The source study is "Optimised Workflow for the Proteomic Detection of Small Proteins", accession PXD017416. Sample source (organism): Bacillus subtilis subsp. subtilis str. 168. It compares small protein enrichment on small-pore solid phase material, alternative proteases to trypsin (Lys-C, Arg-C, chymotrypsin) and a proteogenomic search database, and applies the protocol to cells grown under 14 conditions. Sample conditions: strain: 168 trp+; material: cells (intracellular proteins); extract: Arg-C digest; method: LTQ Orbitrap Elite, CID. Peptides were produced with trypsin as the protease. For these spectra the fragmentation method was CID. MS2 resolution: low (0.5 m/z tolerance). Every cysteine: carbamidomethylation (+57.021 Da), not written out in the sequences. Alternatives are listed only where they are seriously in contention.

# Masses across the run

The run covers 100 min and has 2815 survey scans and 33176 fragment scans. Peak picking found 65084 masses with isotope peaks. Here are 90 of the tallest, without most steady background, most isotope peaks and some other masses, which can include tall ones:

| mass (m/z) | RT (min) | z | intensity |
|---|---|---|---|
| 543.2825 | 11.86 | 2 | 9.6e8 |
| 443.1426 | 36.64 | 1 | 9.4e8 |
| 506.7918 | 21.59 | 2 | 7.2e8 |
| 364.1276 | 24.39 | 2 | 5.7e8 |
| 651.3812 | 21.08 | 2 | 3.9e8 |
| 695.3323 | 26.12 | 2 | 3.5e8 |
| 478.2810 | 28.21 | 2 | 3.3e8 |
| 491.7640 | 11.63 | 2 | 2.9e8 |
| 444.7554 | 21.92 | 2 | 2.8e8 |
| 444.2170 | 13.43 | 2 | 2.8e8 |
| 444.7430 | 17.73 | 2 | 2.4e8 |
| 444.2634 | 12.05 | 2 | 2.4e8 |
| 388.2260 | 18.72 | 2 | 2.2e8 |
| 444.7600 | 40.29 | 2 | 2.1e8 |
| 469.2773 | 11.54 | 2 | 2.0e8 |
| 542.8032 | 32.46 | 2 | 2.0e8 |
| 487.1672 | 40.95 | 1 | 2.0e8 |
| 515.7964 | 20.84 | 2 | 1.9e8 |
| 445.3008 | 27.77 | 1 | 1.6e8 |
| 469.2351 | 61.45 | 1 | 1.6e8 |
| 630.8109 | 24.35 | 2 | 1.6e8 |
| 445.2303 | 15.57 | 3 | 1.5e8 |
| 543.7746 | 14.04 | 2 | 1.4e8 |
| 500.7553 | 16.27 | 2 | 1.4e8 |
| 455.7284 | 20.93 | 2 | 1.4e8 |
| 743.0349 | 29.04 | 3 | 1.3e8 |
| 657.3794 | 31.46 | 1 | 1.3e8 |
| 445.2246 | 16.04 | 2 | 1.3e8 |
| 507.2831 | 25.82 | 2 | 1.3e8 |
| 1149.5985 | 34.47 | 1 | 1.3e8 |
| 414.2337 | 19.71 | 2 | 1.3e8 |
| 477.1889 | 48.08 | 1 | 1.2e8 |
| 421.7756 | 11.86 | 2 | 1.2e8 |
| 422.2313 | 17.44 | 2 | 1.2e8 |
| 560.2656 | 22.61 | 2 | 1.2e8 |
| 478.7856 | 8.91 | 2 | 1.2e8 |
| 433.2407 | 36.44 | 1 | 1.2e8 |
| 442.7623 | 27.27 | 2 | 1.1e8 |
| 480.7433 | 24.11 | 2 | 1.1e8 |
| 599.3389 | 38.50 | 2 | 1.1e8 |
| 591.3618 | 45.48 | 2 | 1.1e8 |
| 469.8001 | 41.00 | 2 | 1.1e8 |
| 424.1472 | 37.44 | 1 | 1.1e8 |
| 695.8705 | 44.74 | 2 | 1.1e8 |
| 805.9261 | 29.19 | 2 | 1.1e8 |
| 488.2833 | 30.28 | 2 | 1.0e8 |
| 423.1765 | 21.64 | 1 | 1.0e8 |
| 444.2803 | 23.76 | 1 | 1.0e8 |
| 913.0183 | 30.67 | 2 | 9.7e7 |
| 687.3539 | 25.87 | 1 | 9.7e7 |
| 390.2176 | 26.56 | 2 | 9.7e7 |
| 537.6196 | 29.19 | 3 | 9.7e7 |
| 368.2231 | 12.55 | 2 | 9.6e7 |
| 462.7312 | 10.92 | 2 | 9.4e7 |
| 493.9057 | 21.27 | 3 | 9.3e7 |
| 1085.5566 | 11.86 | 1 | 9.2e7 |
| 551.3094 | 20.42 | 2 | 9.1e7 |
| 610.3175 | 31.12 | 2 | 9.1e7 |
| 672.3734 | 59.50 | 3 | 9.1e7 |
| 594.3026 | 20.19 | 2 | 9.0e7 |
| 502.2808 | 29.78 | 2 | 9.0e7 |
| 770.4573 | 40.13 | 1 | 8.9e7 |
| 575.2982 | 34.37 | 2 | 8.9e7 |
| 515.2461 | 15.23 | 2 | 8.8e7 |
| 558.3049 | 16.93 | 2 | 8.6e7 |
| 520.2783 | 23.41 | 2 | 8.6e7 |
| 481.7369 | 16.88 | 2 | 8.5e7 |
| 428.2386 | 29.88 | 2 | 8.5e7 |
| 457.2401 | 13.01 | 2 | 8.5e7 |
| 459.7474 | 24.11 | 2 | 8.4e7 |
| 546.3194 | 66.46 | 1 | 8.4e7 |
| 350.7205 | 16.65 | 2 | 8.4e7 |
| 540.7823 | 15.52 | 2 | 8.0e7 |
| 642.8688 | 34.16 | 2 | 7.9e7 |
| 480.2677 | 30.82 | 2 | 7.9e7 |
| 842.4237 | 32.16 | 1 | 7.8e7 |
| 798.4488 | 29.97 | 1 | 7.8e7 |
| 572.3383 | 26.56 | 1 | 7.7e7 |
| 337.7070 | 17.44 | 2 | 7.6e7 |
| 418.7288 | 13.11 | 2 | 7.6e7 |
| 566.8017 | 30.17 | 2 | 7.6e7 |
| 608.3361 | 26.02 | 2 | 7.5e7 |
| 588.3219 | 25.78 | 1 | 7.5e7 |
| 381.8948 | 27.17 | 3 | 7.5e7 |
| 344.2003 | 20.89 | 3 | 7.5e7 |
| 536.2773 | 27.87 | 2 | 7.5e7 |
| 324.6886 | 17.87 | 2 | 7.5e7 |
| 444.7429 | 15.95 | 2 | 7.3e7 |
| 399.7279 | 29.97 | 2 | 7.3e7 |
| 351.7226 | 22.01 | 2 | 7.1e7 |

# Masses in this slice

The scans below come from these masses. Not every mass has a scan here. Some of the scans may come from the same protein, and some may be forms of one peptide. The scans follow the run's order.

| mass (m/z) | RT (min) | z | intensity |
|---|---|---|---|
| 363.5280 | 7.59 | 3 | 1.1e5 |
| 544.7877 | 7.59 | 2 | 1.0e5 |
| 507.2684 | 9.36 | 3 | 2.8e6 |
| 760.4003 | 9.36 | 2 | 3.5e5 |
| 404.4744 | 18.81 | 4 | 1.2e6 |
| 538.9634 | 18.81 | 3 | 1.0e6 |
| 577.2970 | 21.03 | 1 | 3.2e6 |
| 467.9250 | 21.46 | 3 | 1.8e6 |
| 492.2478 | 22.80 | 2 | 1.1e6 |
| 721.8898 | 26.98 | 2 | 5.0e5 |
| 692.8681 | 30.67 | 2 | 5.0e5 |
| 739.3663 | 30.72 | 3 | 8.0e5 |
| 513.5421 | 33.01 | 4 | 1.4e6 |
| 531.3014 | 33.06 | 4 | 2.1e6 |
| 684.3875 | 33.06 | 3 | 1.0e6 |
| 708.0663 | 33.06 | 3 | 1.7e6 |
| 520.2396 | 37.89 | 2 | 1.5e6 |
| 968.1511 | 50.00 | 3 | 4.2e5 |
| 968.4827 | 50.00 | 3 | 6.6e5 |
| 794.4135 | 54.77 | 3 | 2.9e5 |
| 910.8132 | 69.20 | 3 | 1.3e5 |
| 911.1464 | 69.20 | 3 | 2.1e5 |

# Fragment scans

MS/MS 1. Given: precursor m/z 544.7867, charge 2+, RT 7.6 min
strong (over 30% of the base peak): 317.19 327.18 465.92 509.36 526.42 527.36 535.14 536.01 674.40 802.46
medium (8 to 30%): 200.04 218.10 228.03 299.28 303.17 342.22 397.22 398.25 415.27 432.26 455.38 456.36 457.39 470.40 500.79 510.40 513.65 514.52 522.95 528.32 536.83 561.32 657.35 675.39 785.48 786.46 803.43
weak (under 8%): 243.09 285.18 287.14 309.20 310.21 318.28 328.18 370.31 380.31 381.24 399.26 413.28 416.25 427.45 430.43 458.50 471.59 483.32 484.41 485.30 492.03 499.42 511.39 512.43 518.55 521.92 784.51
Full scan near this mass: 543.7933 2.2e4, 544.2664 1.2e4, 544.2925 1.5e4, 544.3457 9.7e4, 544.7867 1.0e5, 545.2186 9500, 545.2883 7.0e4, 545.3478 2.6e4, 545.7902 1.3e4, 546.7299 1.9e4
Match: ASKQLEEQR
How sure: confident, 99%
Source protein: Translation initiation factor IF-2 (infB, P17889)
Matched peaks:
285.18 → y2-H2O
287.14 → b3
303.17 → y2
397.22 → b4-H2O
398.25 → b4-NH3
399.26 → b4-NH3 13C
415.27 → b4
416.25 → b4 13C
432.26 → y3
465.92 → y7^2+
509.36 → y8^2+
536.01 → prec-H2O^2+
561.32 → y4
657.35 → b6
674.40 → y5
675.39 → y5 13C
784.51 → y6-H2O
802.46 → y6
803.43 → y6 13C

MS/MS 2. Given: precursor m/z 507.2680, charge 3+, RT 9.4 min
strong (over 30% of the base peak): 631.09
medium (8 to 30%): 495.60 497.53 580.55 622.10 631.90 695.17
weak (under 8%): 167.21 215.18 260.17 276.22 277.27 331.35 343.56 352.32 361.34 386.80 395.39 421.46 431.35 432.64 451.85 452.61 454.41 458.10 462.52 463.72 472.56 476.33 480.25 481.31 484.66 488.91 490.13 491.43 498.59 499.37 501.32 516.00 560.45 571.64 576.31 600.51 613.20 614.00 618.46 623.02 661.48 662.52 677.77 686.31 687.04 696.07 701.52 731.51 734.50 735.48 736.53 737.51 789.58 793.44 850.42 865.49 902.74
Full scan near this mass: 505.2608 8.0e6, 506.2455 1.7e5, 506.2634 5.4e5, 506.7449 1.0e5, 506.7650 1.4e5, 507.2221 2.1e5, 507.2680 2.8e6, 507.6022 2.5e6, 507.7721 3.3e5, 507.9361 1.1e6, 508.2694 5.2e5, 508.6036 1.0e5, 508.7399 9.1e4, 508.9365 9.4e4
Match: MKTEQLQTEQKR
How sure: confident, 99%
Source protein: Ribose import permease protein RbsC (rbsC, P36948)
Matched peaks:
260.17 → b2
490.13 → b4
516.00 → y8^2+
560.45 → y4
580.55 → y9^2+
622.10 → y10-H2O^2+
631.09 → y10^2+
661.48 → y5
662.52 → y5 13C
695.17 → y11^2+
789.58 → y6

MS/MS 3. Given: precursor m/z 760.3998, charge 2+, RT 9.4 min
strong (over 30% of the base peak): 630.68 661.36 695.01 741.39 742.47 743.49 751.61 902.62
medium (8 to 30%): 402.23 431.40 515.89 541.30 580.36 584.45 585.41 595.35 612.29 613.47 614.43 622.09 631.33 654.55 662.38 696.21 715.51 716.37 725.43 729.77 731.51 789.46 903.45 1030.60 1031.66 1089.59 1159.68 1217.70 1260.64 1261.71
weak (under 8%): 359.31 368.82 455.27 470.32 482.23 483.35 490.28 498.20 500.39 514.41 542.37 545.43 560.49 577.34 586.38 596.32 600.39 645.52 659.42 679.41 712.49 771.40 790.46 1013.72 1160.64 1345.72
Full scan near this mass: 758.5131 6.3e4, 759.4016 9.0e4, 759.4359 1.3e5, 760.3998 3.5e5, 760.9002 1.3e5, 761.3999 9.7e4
Same neutral mass as scan 2, in a different charge state and at about the same time. The peaks in common include scan 2's b4, y4, y5, y6, y8^2+, y9^2+, y10^2+ and y11^2+.
Match: MKTEQLQTEQKR
How sure: confident, 99%
Source protein: Ribose import permease protein RbsC (rbsC, P36948)
Matched peaks:
431.40 → y3
490.28 → b4
515.89 → y8^2+
560.49 → y4
580.36 → y9^2+
600.39 → b5-H2O
630.68 → y10^2+
661.36 → y5
662.38 → y5 13C
695.01 → y11^2+
731.51 → b6
751.61 → prec-H2O^2+
771.40 → y6-H2O
789.46 → y6
790.46 → y6 13C
902.62 → y7
903.45 → y7 13C
1013.72 → y8-NH3
1030.60 → y8
1031.66 → y8 13C
1089.59 → b9
1159.68 → y9
1160.64 → y9 13C
1217.70 → b10
1260.64 → y10
1261.71 → y10 13C
1345.72 → b11

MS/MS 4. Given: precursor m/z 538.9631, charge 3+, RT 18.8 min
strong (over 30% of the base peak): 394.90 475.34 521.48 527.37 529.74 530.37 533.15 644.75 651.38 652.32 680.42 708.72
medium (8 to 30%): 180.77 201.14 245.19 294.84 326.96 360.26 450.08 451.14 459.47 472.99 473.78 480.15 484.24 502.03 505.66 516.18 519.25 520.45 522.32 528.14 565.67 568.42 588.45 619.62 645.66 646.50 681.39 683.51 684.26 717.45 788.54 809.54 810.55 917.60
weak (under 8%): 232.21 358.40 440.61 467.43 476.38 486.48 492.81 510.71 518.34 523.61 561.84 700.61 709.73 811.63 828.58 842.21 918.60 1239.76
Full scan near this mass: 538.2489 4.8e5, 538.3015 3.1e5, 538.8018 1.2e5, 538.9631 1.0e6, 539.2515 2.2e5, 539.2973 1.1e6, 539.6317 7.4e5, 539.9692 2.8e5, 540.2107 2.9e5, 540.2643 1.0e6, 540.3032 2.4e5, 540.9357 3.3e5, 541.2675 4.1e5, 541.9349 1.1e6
Match: QAKGTVIEAELDKGR
How sure: confident, 99%
Source protein: Translation initiation factor IF-2 (infB, P17889)
Matched peaks:
180.77 → y3^2+
232.21 → y2
294.84 → y5^2+
360.26 → y3
394.90 → y7^2+
450.08 → b9^2+
459.47 → y8^2+
472.99 → y13^3+
475.34 → y4
476.38 → y4 13C
486.48 → b5
516.18 → y9^2+
533.15 → prec-H2O^3+
561.84 → b11-H2O^2+
565.67 → y10^2+
568.42 → b6-NH3
588.45 → y5
619.62 → b12-H2O^2+
644.75 → y12^2+
683.51 → b13-H2O^2+
708.72 → y13^2+
717.45 → y6
788.54 → y7
809.54 → b8-H2O
810.55 → b8-NH3
811.63 → b8-NH3 13C
917.60 → y8
918.60 → y8 13C

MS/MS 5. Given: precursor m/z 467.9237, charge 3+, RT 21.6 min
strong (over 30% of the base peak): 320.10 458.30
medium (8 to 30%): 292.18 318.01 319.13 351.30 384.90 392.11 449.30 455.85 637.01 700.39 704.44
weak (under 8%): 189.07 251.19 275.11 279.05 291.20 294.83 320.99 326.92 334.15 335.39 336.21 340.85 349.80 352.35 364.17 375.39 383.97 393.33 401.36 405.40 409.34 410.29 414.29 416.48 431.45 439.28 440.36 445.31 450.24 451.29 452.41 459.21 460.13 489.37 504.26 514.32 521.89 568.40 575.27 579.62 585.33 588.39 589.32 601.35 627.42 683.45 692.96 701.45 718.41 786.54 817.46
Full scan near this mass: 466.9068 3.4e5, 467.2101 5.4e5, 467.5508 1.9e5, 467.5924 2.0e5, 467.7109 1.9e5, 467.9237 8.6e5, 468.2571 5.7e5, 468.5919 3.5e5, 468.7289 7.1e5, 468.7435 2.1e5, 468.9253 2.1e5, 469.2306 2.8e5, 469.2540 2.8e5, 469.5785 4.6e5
Relative to scan 4, this peptide measures about 213.12 Da lighter. Moved by the same mass, divided by the ion's charge: scan 4's y6 to 504.26 (y4 here), y7 to 575.27 (y5 here), y8 to 704.44 (y6 here), y9^2+ to 409.34 (y7^2+ here).
Match: QAKGTVIEAELDK
How sure: confident, 99%
Source protein: Translation initiation factor IF-2 (infB, P17889)
Matched peaks:
409.34 → y7^2+
458.30 → a5 or y8^2+
504.26 → y4
575.27 → y5
585.33 → b6
704.44 → y6
817.46 → y7

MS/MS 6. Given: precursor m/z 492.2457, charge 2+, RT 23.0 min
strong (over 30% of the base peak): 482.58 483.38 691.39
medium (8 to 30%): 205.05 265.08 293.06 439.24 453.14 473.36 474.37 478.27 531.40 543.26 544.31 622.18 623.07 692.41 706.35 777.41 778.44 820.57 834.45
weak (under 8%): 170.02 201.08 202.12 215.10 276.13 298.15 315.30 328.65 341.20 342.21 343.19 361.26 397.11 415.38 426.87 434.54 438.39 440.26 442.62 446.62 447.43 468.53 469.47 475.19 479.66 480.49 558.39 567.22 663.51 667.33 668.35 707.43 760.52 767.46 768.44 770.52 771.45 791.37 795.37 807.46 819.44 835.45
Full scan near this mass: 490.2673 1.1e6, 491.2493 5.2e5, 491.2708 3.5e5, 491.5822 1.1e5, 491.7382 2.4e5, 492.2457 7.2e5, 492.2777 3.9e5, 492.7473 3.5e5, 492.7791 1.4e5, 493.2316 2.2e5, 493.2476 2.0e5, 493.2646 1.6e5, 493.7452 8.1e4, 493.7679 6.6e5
Match: YECGITIK
How sure: confident, 99%
Source protein: Translation initiation factor IF-2 (infB, P17889)
Matched peaks:
265.08 → a2
293.06 → b2
361.26 → y3
453.14 → b3
474.37 → y4
475.19 → y4 13C
531.40 → y5
691.39 → y6
692.41 → y6 13C
706.35 → b6-H2O
707.43 → b6-H2O 13C
819.44 → b7-H2O
820.57 → y7

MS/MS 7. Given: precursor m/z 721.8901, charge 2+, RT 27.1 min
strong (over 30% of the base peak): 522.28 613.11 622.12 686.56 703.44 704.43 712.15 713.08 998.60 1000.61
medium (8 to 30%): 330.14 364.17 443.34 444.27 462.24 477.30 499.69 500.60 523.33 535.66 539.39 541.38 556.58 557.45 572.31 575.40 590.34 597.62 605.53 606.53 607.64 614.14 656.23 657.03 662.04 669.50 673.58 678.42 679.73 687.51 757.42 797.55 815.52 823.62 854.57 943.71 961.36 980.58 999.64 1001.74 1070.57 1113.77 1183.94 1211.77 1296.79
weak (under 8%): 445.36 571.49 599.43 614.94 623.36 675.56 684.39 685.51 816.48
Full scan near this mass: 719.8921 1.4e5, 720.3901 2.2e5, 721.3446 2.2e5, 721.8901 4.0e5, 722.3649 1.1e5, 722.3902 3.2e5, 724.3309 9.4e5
Match: AEELGKEPSELIK
How sure: possible, 50%
Other candidates: AEELGKEPSEIIK [possible, 50%]
The sequence fits with Ile and with Leu.
Source protein: Translation initiation factor IF-2 (infB, P17889)
Matched peaks (first sequence):
330.14 → b3
443.34 → b4
557.45 → y10^2+
571.49 → y5-H2O
613.11 → y11-H2O^2+
622.12 → y11^2+
669.50 → y6-NH3
686.56 → y6
687.51 → y6 13C
757.42 → b7
797.55 → y7-H2O
815.52 → y7
816.48 → y7 13C
854.57 → b8
943.71 → y8
1000.61 → y9
1001.74 → y9 13C
1070.57 → b10
1113.77 → y10
1296.79 → b12

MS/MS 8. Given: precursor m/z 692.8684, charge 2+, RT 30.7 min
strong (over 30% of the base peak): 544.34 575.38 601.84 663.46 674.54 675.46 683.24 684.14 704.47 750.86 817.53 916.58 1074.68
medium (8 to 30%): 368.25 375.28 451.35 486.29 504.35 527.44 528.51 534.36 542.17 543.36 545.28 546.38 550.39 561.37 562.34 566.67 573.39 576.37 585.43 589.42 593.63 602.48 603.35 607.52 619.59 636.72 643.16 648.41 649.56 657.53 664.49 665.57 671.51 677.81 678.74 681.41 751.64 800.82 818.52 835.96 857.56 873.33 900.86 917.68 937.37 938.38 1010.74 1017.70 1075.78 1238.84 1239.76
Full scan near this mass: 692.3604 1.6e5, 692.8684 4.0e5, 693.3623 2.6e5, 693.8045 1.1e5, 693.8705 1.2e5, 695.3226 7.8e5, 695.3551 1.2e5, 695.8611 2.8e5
Compared with scan 5, the neutral mass is about 17.03 Da lighter. Recurring here: that scan's y4, y5, y6 and y7.
Match: [Gln->pyro-Glu]-QAKGTVIEAELDK
How sure: confident, 99%
Source protein: Translation initiation factor IF-2 (infB, P17889)
Matched peaks:
368.25 → b4
375.28 → y3
451.35 → b5-H2O
504.35 → y4
550.39 → b6-H2O
575.38 → y5
576.37 → y5 13C
601.84 → y11^2+
663.46 → b7-H2O
681.41 → b7
684.14 → prec-H2O^2+
704.47 → y6
817.53 → y7
818.52 → y7 13C
916.58 → y8
917.68 → y8 13C
1010.74 → b10
1017.70 → y9
1074.68 → y10
1075.78 → y10 13C
1238.84 → b12
1239.76 → b12 13C

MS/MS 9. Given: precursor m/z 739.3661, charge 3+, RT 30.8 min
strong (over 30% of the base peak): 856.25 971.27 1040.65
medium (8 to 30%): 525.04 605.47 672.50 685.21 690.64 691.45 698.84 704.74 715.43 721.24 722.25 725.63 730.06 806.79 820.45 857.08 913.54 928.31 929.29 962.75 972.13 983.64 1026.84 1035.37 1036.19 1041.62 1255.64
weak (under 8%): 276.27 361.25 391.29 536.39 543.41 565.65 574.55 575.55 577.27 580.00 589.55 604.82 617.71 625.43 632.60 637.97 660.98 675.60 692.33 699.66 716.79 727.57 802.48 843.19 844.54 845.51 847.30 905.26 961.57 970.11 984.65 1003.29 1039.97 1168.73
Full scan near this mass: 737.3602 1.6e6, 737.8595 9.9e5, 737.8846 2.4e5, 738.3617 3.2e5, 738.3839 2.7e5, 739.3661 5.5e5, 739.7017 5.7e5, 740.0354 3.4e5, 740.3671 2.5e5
Relative to scan 6, this peptide measures about 1232.60 Da heavier. Shared peaks include scan 6's y3, y6 and y7.
Match: FKDDVKEVSQGYECGITIK
How sure: confident, 99%
Source protein: Translation initiation factor IF-2 (infB, P17889)
Matched peaks:
276.27 → b2
361.25 → y3
391.29 → b3
525.04 → b9^2+
580.00 → b10-H2O^2+
605.47 → b5
691.45 → y6
692.33 → y6 13C
698.84 → b12^2+
715.43 → b6-H2O
802.48 → y7-H2O
806.79 → y14^2+
820.45 → y7
844.54 → b7-H2O
856.25 → y15^2+
913.54 → y16^2+
928.31 → b16^2+
961.57 → b8
970.11 → b17-H2O^2+
971.27 → y17^2+
983.64 → y8
984.65 → y8 13C
1035.37 → y18^2+ or b18^2+
1040.65 → y9
1041.62 → y9 13C
1168.73 → y10
1255.64 → y11

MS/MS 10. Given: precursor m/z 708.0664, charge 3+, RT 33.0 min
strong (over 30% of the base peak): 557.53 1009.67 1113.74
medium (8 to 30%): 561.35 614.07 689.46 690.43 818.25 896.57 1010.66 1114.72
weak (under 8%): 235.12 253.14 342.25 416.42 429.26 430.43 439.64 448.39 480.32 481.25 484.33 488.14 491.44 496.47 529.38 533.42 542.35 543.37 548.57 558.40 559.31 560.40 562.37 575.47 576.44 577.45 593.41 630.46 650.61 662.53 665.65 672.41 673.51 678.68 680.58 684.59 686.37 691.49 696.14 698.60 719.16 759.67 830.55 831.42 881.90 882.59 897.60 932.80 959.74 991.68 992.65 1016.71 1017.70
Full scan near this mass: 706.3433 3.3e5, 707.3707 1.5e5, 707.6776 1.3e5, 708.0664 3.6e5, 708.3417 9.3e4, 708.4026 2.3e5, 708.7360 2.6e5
Match: AGSGSKPTPLLPGEAETILKR
How sure: confident, 99%
Source protein: Transcription termination/antitermination protein NusG (nusG, Q06795)
Matched peaks:
342.25 → b5-H2O
416.42 → y3
529.38 → y4
557.53 → y10^2+
614.07 → y11^2+
630.46 → y5
686.37 → b8
719.16 → y13^2+
759.67 → y6
818.25 → y15^2+
830.55 → y7
831.42 → y7 13C
896.57 → b10
897.60 → b10 13C
959.74 → y8
991.68 → b11-H2O
1009.67 → b11
1010.66 → b11 13C
1016.71 → y9
1017.70 → y9 13C
1113.74 → y10
1114.72 → y10 13C

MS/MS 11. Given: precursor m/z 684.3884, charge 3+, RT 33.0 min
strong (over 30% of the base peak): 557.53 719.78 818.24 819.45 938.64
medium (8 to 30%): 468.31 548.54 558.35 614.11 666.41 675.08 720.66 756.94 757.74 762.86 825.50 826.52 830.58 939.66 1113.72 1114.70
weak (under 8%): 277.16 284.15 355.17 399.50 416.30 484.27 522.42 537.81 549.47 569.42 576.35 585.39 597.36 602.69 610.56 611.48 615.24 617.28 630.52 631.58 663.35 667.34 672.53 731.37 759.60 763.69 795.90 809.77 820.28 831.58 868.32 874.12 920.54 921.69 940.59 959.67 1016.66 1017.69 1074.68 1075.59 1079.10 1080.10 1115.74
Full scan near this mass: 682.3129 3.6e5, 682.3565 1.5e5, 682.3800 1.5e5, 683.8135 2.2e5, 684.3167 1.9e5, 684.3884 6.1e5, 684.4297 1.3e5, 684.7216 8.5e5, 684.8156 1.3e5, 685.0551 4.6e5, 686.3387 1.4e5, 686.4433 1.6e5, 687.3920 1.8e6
Against scan 10, this peptide measures about 71.03 Da lighter. The two peak together, so the shorter may have broken off the longer in the ion source. The peaks in common include that scan's y6, y7, y8, y9, y10, y10^2+, y11^2+ and y15^2+. Moved by the same mass: that scan's b10 to 825.50 (b9 here), b11 to 938.64 (b10 here).
Match: GSGSKPTPLLPGEAETILKR
How sure: probable, 90%
Source protein: Transcription termination/antitermination protein NusG (nusG, Q06795)
Matched peaks:
548.54 → y10-H2O^2+
557.53 → y10^2+
597.36 → b7-H2O
614.11 → y11^2+
630.52 → y5
631.58 → y5 13C
759.60 → y6
818.24 → y15^2+
825.50 → b9
826.52 → b9 13C
830.58 → y7
831.58 → y7 13C
938.64 → b10
939.66 → b10 13C
959.67 → y8
1016.66 → y9
1074.68 → b12-H2O
1075.59 → b12-H2O 13C
1113.72 → y10
1114.70 → y10 13C

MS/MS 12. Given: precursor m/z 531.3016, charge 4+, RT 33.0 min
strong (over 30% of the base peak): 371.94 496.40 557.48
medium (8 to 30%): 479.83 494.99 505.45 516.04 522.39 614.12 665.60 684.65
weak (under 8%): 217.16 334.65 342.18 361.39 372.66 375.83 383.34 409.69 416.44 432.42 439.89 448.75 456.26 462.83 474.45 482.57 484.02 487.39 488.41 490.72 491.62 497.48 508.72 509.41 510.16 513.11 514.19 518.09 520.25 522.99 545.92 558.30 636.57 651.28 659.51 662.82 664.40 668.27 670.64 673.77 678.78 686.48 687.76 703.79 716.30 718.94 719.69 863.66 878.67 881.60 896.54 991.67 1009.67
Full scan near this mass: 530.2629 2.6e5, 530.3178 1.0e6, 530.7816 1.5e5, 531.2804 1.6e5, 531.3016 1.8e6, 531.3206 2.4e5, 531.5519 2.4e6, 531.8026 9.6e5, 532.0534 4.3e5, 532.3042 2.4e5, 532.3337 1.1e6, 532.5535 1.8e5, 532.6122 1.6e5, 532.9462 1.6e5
The same neutral mass as scan 10, at another charge and at about the same time. Recurring here: scan 10's b10, b11, y10^2+, y11^2+ and y13^2+.
Match: AGSGSKPTPLLPGEAETILKR
How sure: confident, 99%
Source protein: Transcription termination/antitermination protein NusG (nusG, Q06795)
Matched peaks:
371.94 → y10^3+
409.69 → y11^3+
439.89 → b10-H2O^2+
448.75 → b10^2+
479.83 → y13^3+
496.40 → b11-H2O^2+
505.45 → b11^2+
508.72 → y9^2+
557.48 → y10^2+
614.12 → y11^2+
636.57 → y18^3+
665.60 → y19^3+
668.27 → b8-H2O
670.64 → y12^2+
684.65 → y20^3+
718.94 → y13^2+
896.54 → b10
1009.67 → b11

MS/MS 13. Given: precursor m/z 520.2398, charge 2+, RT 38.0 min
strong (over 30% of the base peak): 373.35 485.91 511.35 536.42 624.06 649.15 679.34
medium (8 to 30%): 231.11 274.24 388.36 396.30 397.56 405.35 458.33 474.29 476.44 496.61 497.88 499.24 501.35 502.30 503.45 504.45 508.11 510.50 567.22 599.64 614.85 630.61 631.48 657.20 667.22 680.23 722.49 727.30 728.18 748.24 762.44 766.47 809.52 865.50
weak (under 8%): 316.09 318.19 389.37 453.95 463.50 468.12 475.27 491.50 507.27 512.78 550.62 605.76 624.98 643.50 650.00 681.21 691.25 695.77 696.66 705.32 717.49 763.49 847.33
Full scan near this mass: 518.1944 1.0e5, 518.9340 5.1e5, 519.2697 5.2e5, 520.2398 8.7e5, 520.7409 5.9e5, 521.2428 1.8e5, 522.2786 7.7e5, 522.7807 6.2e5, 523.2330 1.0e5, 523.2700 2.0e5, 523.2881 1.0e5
Match: DDSWYVVR
How sure: probable, 90%
Source protein: Transcription termination/antitermination protein NusG (nusG, Q06795)
Matched peaks:
231.11 → b2
274.24 → y2
318.19 → b3
373.35 → y3
405.35 → y6^2+
511.35 → prec-H2O^2+
536.42 → y4
667.22 → b5
722.49 → y5
766.47 → b6
809.52 → y6
865.50 → b7

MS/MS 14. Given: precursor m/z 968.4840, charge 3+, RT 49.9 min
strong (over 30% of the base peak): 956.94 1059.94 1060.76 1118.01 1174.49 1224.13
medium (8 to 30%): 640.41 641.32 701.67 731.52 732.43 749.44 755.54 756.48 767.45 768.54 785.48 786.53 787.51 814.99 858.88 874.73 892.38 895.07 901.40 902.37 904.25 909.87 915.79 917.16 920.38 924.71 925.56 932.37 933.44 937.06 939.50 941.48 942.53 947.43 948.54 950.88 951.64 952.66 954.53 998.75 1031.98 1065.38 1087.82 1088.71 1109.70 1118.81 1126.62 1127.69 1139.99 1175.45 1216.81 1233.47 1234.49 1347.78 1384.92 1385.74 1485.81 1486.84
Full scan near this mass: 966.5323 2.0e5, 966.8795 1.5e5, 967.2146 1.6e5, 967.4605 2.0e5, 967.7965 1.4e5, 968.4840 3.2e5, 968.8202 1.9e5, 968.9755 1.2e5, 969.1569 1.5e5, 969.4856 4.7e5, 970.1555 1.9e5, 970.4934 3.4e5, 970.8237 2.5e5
Match: no peptide assigned

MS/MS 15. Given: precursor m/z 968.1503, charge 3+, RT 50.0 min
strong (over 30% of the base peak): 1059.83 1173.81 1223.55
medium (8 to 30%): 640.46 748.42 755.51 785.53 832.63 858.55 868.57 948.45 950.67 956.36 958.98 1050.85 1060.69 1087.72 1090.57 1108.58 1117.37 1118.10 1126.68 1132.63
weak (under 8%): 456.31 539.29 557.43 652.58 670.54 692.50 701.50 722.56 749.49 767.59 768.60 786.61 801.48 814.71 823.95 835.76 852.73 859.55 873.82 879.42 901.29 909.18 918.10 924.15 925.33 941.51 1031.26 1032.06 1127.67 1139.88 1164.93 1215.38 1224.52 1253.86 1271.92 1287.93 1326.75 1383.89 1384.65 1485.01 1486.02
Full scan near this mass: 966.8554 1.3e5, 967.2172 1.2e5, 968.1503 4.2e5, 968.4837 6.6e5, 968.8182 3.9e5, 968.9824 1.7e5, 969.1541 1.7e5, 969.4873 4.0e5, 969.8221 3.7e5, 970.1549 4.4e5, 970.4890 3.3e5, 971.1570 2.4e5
Match: ETVKVIDGPFANFTGSIEEIDYDKSK
How sure: confident, 99%
Source protein: Transcription termination/antitermination protein NusG (nusG, Q06795)
Matched peaks:
557.43 → b5
640.46 → y5
652.58 → b6-H2O
670.54 → b6
692.50 → y12^2+
755.51 → y6
767.59 → b7-H2O
785.53 → b7
786.61 → b7 13C
832.63 → b16^2+
858.55 → y23^3+
868.57 → y7
909.18 → y16^2+
1031.26 → y18^2+
1050.85 → y19-H2O^2+
1059.83 → y19^2+
1117.37 → y20^2+
1126.68 → y9
1127.67 → y9 13C
1173.81 → y21^2+
1223.55 → y22^2+
1253.86 → b12-H2O
1271.92 → b12
1326.75 → y11
1383.89 → y12

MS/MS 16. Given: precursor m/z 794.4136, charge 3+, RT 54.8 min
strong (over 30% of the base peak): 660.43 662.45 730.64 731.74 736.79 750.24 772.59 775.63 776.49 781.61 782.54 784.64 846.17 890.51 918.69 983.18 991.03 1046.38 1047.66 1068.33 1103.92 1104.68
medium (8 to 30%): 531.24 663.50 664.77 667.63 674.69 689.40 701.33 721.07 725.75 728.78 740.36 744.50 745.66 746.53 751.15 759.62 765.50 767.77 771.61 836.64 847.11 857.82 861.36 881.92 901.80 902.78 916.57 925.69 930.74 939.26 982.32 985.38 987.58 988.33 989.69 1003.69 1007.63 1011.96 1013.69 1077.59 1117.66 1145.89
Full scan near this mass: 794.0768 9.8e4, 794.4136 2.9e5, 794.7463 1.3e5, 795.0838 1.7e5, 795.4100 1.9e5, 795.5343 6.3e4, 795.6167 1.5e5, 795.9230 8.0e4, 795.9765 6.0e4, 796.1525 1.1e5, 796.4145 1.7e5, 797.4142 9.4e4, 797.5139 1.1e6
Match: TYTEKTVAILEQLTEEQLDR selected as M+1
How sure: possible, 60%
Source protein: Uncharacterized protein YjoA (yjoA, O34334), if the peptide is right
Matched peaks:
531.24 → y4
660.43 → y5
689.40 → b12^2+
890.51 → y7
925.69 → b16^2+
989.69 → b17^2+
1003.69 → y8
1007.63 → b9
1046.38 → b18^2+
1103.92 → b19^2+

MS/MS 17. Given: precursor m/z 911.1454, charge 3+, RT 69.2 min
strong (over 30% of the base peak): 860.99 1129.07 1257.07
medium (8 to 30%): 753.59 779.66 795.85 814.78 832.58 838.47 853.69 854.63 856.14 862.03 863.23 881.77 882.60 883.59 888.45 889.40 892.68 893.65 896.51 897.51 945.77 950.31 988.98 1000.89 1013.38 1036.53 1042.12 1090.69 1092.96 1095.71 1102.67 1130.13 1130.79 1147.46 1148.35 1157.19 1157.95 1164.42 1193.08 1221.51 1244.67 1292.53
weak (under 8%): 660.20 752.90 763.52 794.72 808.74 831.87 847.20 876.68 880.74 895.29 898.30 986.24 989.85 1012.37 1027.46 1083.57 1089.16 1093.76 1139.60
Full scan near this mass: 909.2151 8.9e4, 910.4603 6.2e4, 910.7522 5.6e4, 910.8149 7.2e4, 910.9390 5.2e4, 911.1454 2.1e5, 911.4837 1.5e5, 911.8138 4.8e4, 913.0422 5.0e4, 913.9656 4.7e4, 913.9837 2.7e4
Match: VDASVDTQLMQLKDKLLTALEAGAAE selected as M+1
How sure: unlikely, 35%
Other candidates: VDASVDTQLMQ[Deamidated]LKDKLLTALEAGAAE [unlikely, 25%]; VDASVDTQ[Deamidated]LMQLKDKLLTALEAGAAE [unlikely, 20%]
A deamidated peptide is hard to tell from a heavier isotope of the unmodified one.
Source protein: Probable flagellar assembly protein FliH (fliH, P23449), if the peptide is right
Matched peaks (first sequence):
950.31 → b17^2+
1000.89 → b18^2+
1083.57 → b20-H2O^2+
1092.96 → b20^2+
1157.19 → b21^2+
1221.51 → b23^2+
1257.07 → b24^2+
1292.53 → b25^2+

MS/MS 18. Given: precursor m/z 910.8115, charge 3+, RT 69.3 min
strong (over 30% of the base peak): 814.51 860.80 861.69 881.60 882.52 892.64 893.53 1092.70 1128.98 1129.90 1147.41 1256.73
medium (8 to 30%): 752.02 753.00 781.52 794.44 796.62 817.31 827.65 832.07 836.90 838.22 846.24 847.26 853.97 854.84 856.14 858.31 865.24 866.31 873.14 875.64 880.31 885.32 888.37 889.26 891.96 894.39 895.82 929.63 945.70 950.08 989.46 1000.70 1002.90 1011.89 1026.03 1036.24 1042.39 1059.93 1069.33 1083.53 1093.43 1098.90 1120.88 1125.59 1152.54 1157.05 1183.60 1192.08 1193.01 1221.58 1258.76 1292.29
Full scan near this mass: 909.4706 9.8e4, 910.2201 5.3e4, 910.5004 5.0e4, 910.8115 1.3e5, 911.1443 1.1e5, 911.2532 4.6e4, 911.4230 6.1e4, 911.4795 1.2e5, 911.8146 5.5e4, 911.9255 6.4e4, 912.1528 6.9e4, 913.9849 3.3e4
Match: VDASVDTQLMQLKDKLLTALEAGAAE
How sure: confident, 98%
Source protein: Probable flagellar assembly protein FliH (fliH, P23449)
Matched peaks:
836.90 → b15^2+
950.08 → b17^2+
1000.70 → b18^2+
1036.24 → b19^2+
1092.70 → b20^2+
1129.90 → y21^2+
1157.05 → b21^2+
1256.73 → b24^2+
1258.76 → y24^2+
1292.29 → b25^2+

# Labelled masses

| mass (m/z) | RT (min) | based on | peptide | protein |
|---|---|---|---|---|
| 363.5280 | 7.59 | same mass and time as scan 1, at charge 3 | ASKQLEEQR | infB |
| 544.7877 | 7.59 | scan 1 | ASKQLEEQR | infB |
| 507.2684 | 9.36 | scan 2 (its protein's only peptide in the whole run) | MKTEQLQTEQKR | rbsC (rests on one peptide) |
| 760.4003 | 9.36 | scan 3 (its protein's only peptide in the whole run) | MKTEQLQTEQKR | rbsC (rests on one peptide) |
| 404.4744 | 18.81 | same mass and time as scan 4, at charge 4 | QAKGTVIEAELDKGR | infB |
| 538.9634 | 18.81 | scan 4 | QAKGTVIEAELDKGR | infB |
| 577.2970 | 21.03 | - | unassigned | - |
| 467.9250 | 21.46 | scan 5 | QAKGTVIEAELDK | infB |
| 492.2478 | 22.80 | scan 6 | YECGITIK | infB |
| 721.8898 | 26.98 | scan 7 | AEELGKEPSELIK (I or L uncertain) | infB |
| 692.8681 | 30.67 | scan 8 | [Gln->pyro-Glu]-QAKGTVIEAELDK | infB |
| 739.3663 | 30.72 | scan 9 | FKDDVKEVSQGYECGITIK | infB |
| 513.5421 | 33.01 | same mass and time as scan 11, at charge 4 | GSGSKPTPLLPGEAETILKR | nusG |
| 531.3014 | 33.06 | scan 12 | AGSGSKPTPLLPGEAETILKR | nusG |
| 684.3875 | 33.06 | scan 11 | GSGSKPTPLLPGEAETILKR | nusG |
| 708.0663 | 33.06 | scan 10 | AGSGSKPTPLLPGEAETILKR | nusG |
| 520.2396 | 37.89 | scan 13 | DDSWYVVR | nusG |
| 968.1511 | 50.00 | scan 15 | ETVKVIDGPFANFTGSIEEIDYDKSK | nusG |
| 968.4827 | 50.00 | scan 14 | unassigned | - |
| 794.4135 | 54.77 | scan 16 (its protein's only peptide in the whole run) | TYTEKTVAILEQLTEEQLDR selected as M+1 (uncertain) | yjoA, if the peptide is right (rests on one peptide) |
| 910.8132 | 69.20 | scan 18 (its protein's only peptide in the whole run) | VDASVDTQLMQLKDKLLTALEAGAAE | fliH (rests on one peptide) |
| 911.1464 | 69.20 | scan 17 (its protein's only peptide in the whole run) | VDASVDTQLMQLKDKLLTALEAGAAE selected as M+1 (only a guess) | fliH, if the peptide is right (rests on one peptide) |

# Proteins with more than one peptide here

- Scans 1, 4, 5, 6, 7, 8 and 9: 6 peptides of Translation initiation factor IF-2 (infB, P17889). These scans cover residues 149-161, 392-406, 486-494 and 676-694 of its 716 residues.
- Scans 10, 11, 12, 13 and 15: 4 peptides of Transcription termination/antitermination protein NusG (nusG, Q06795). These scans cover residues 73-80, 92-112 and 128-153 of its 177 residues.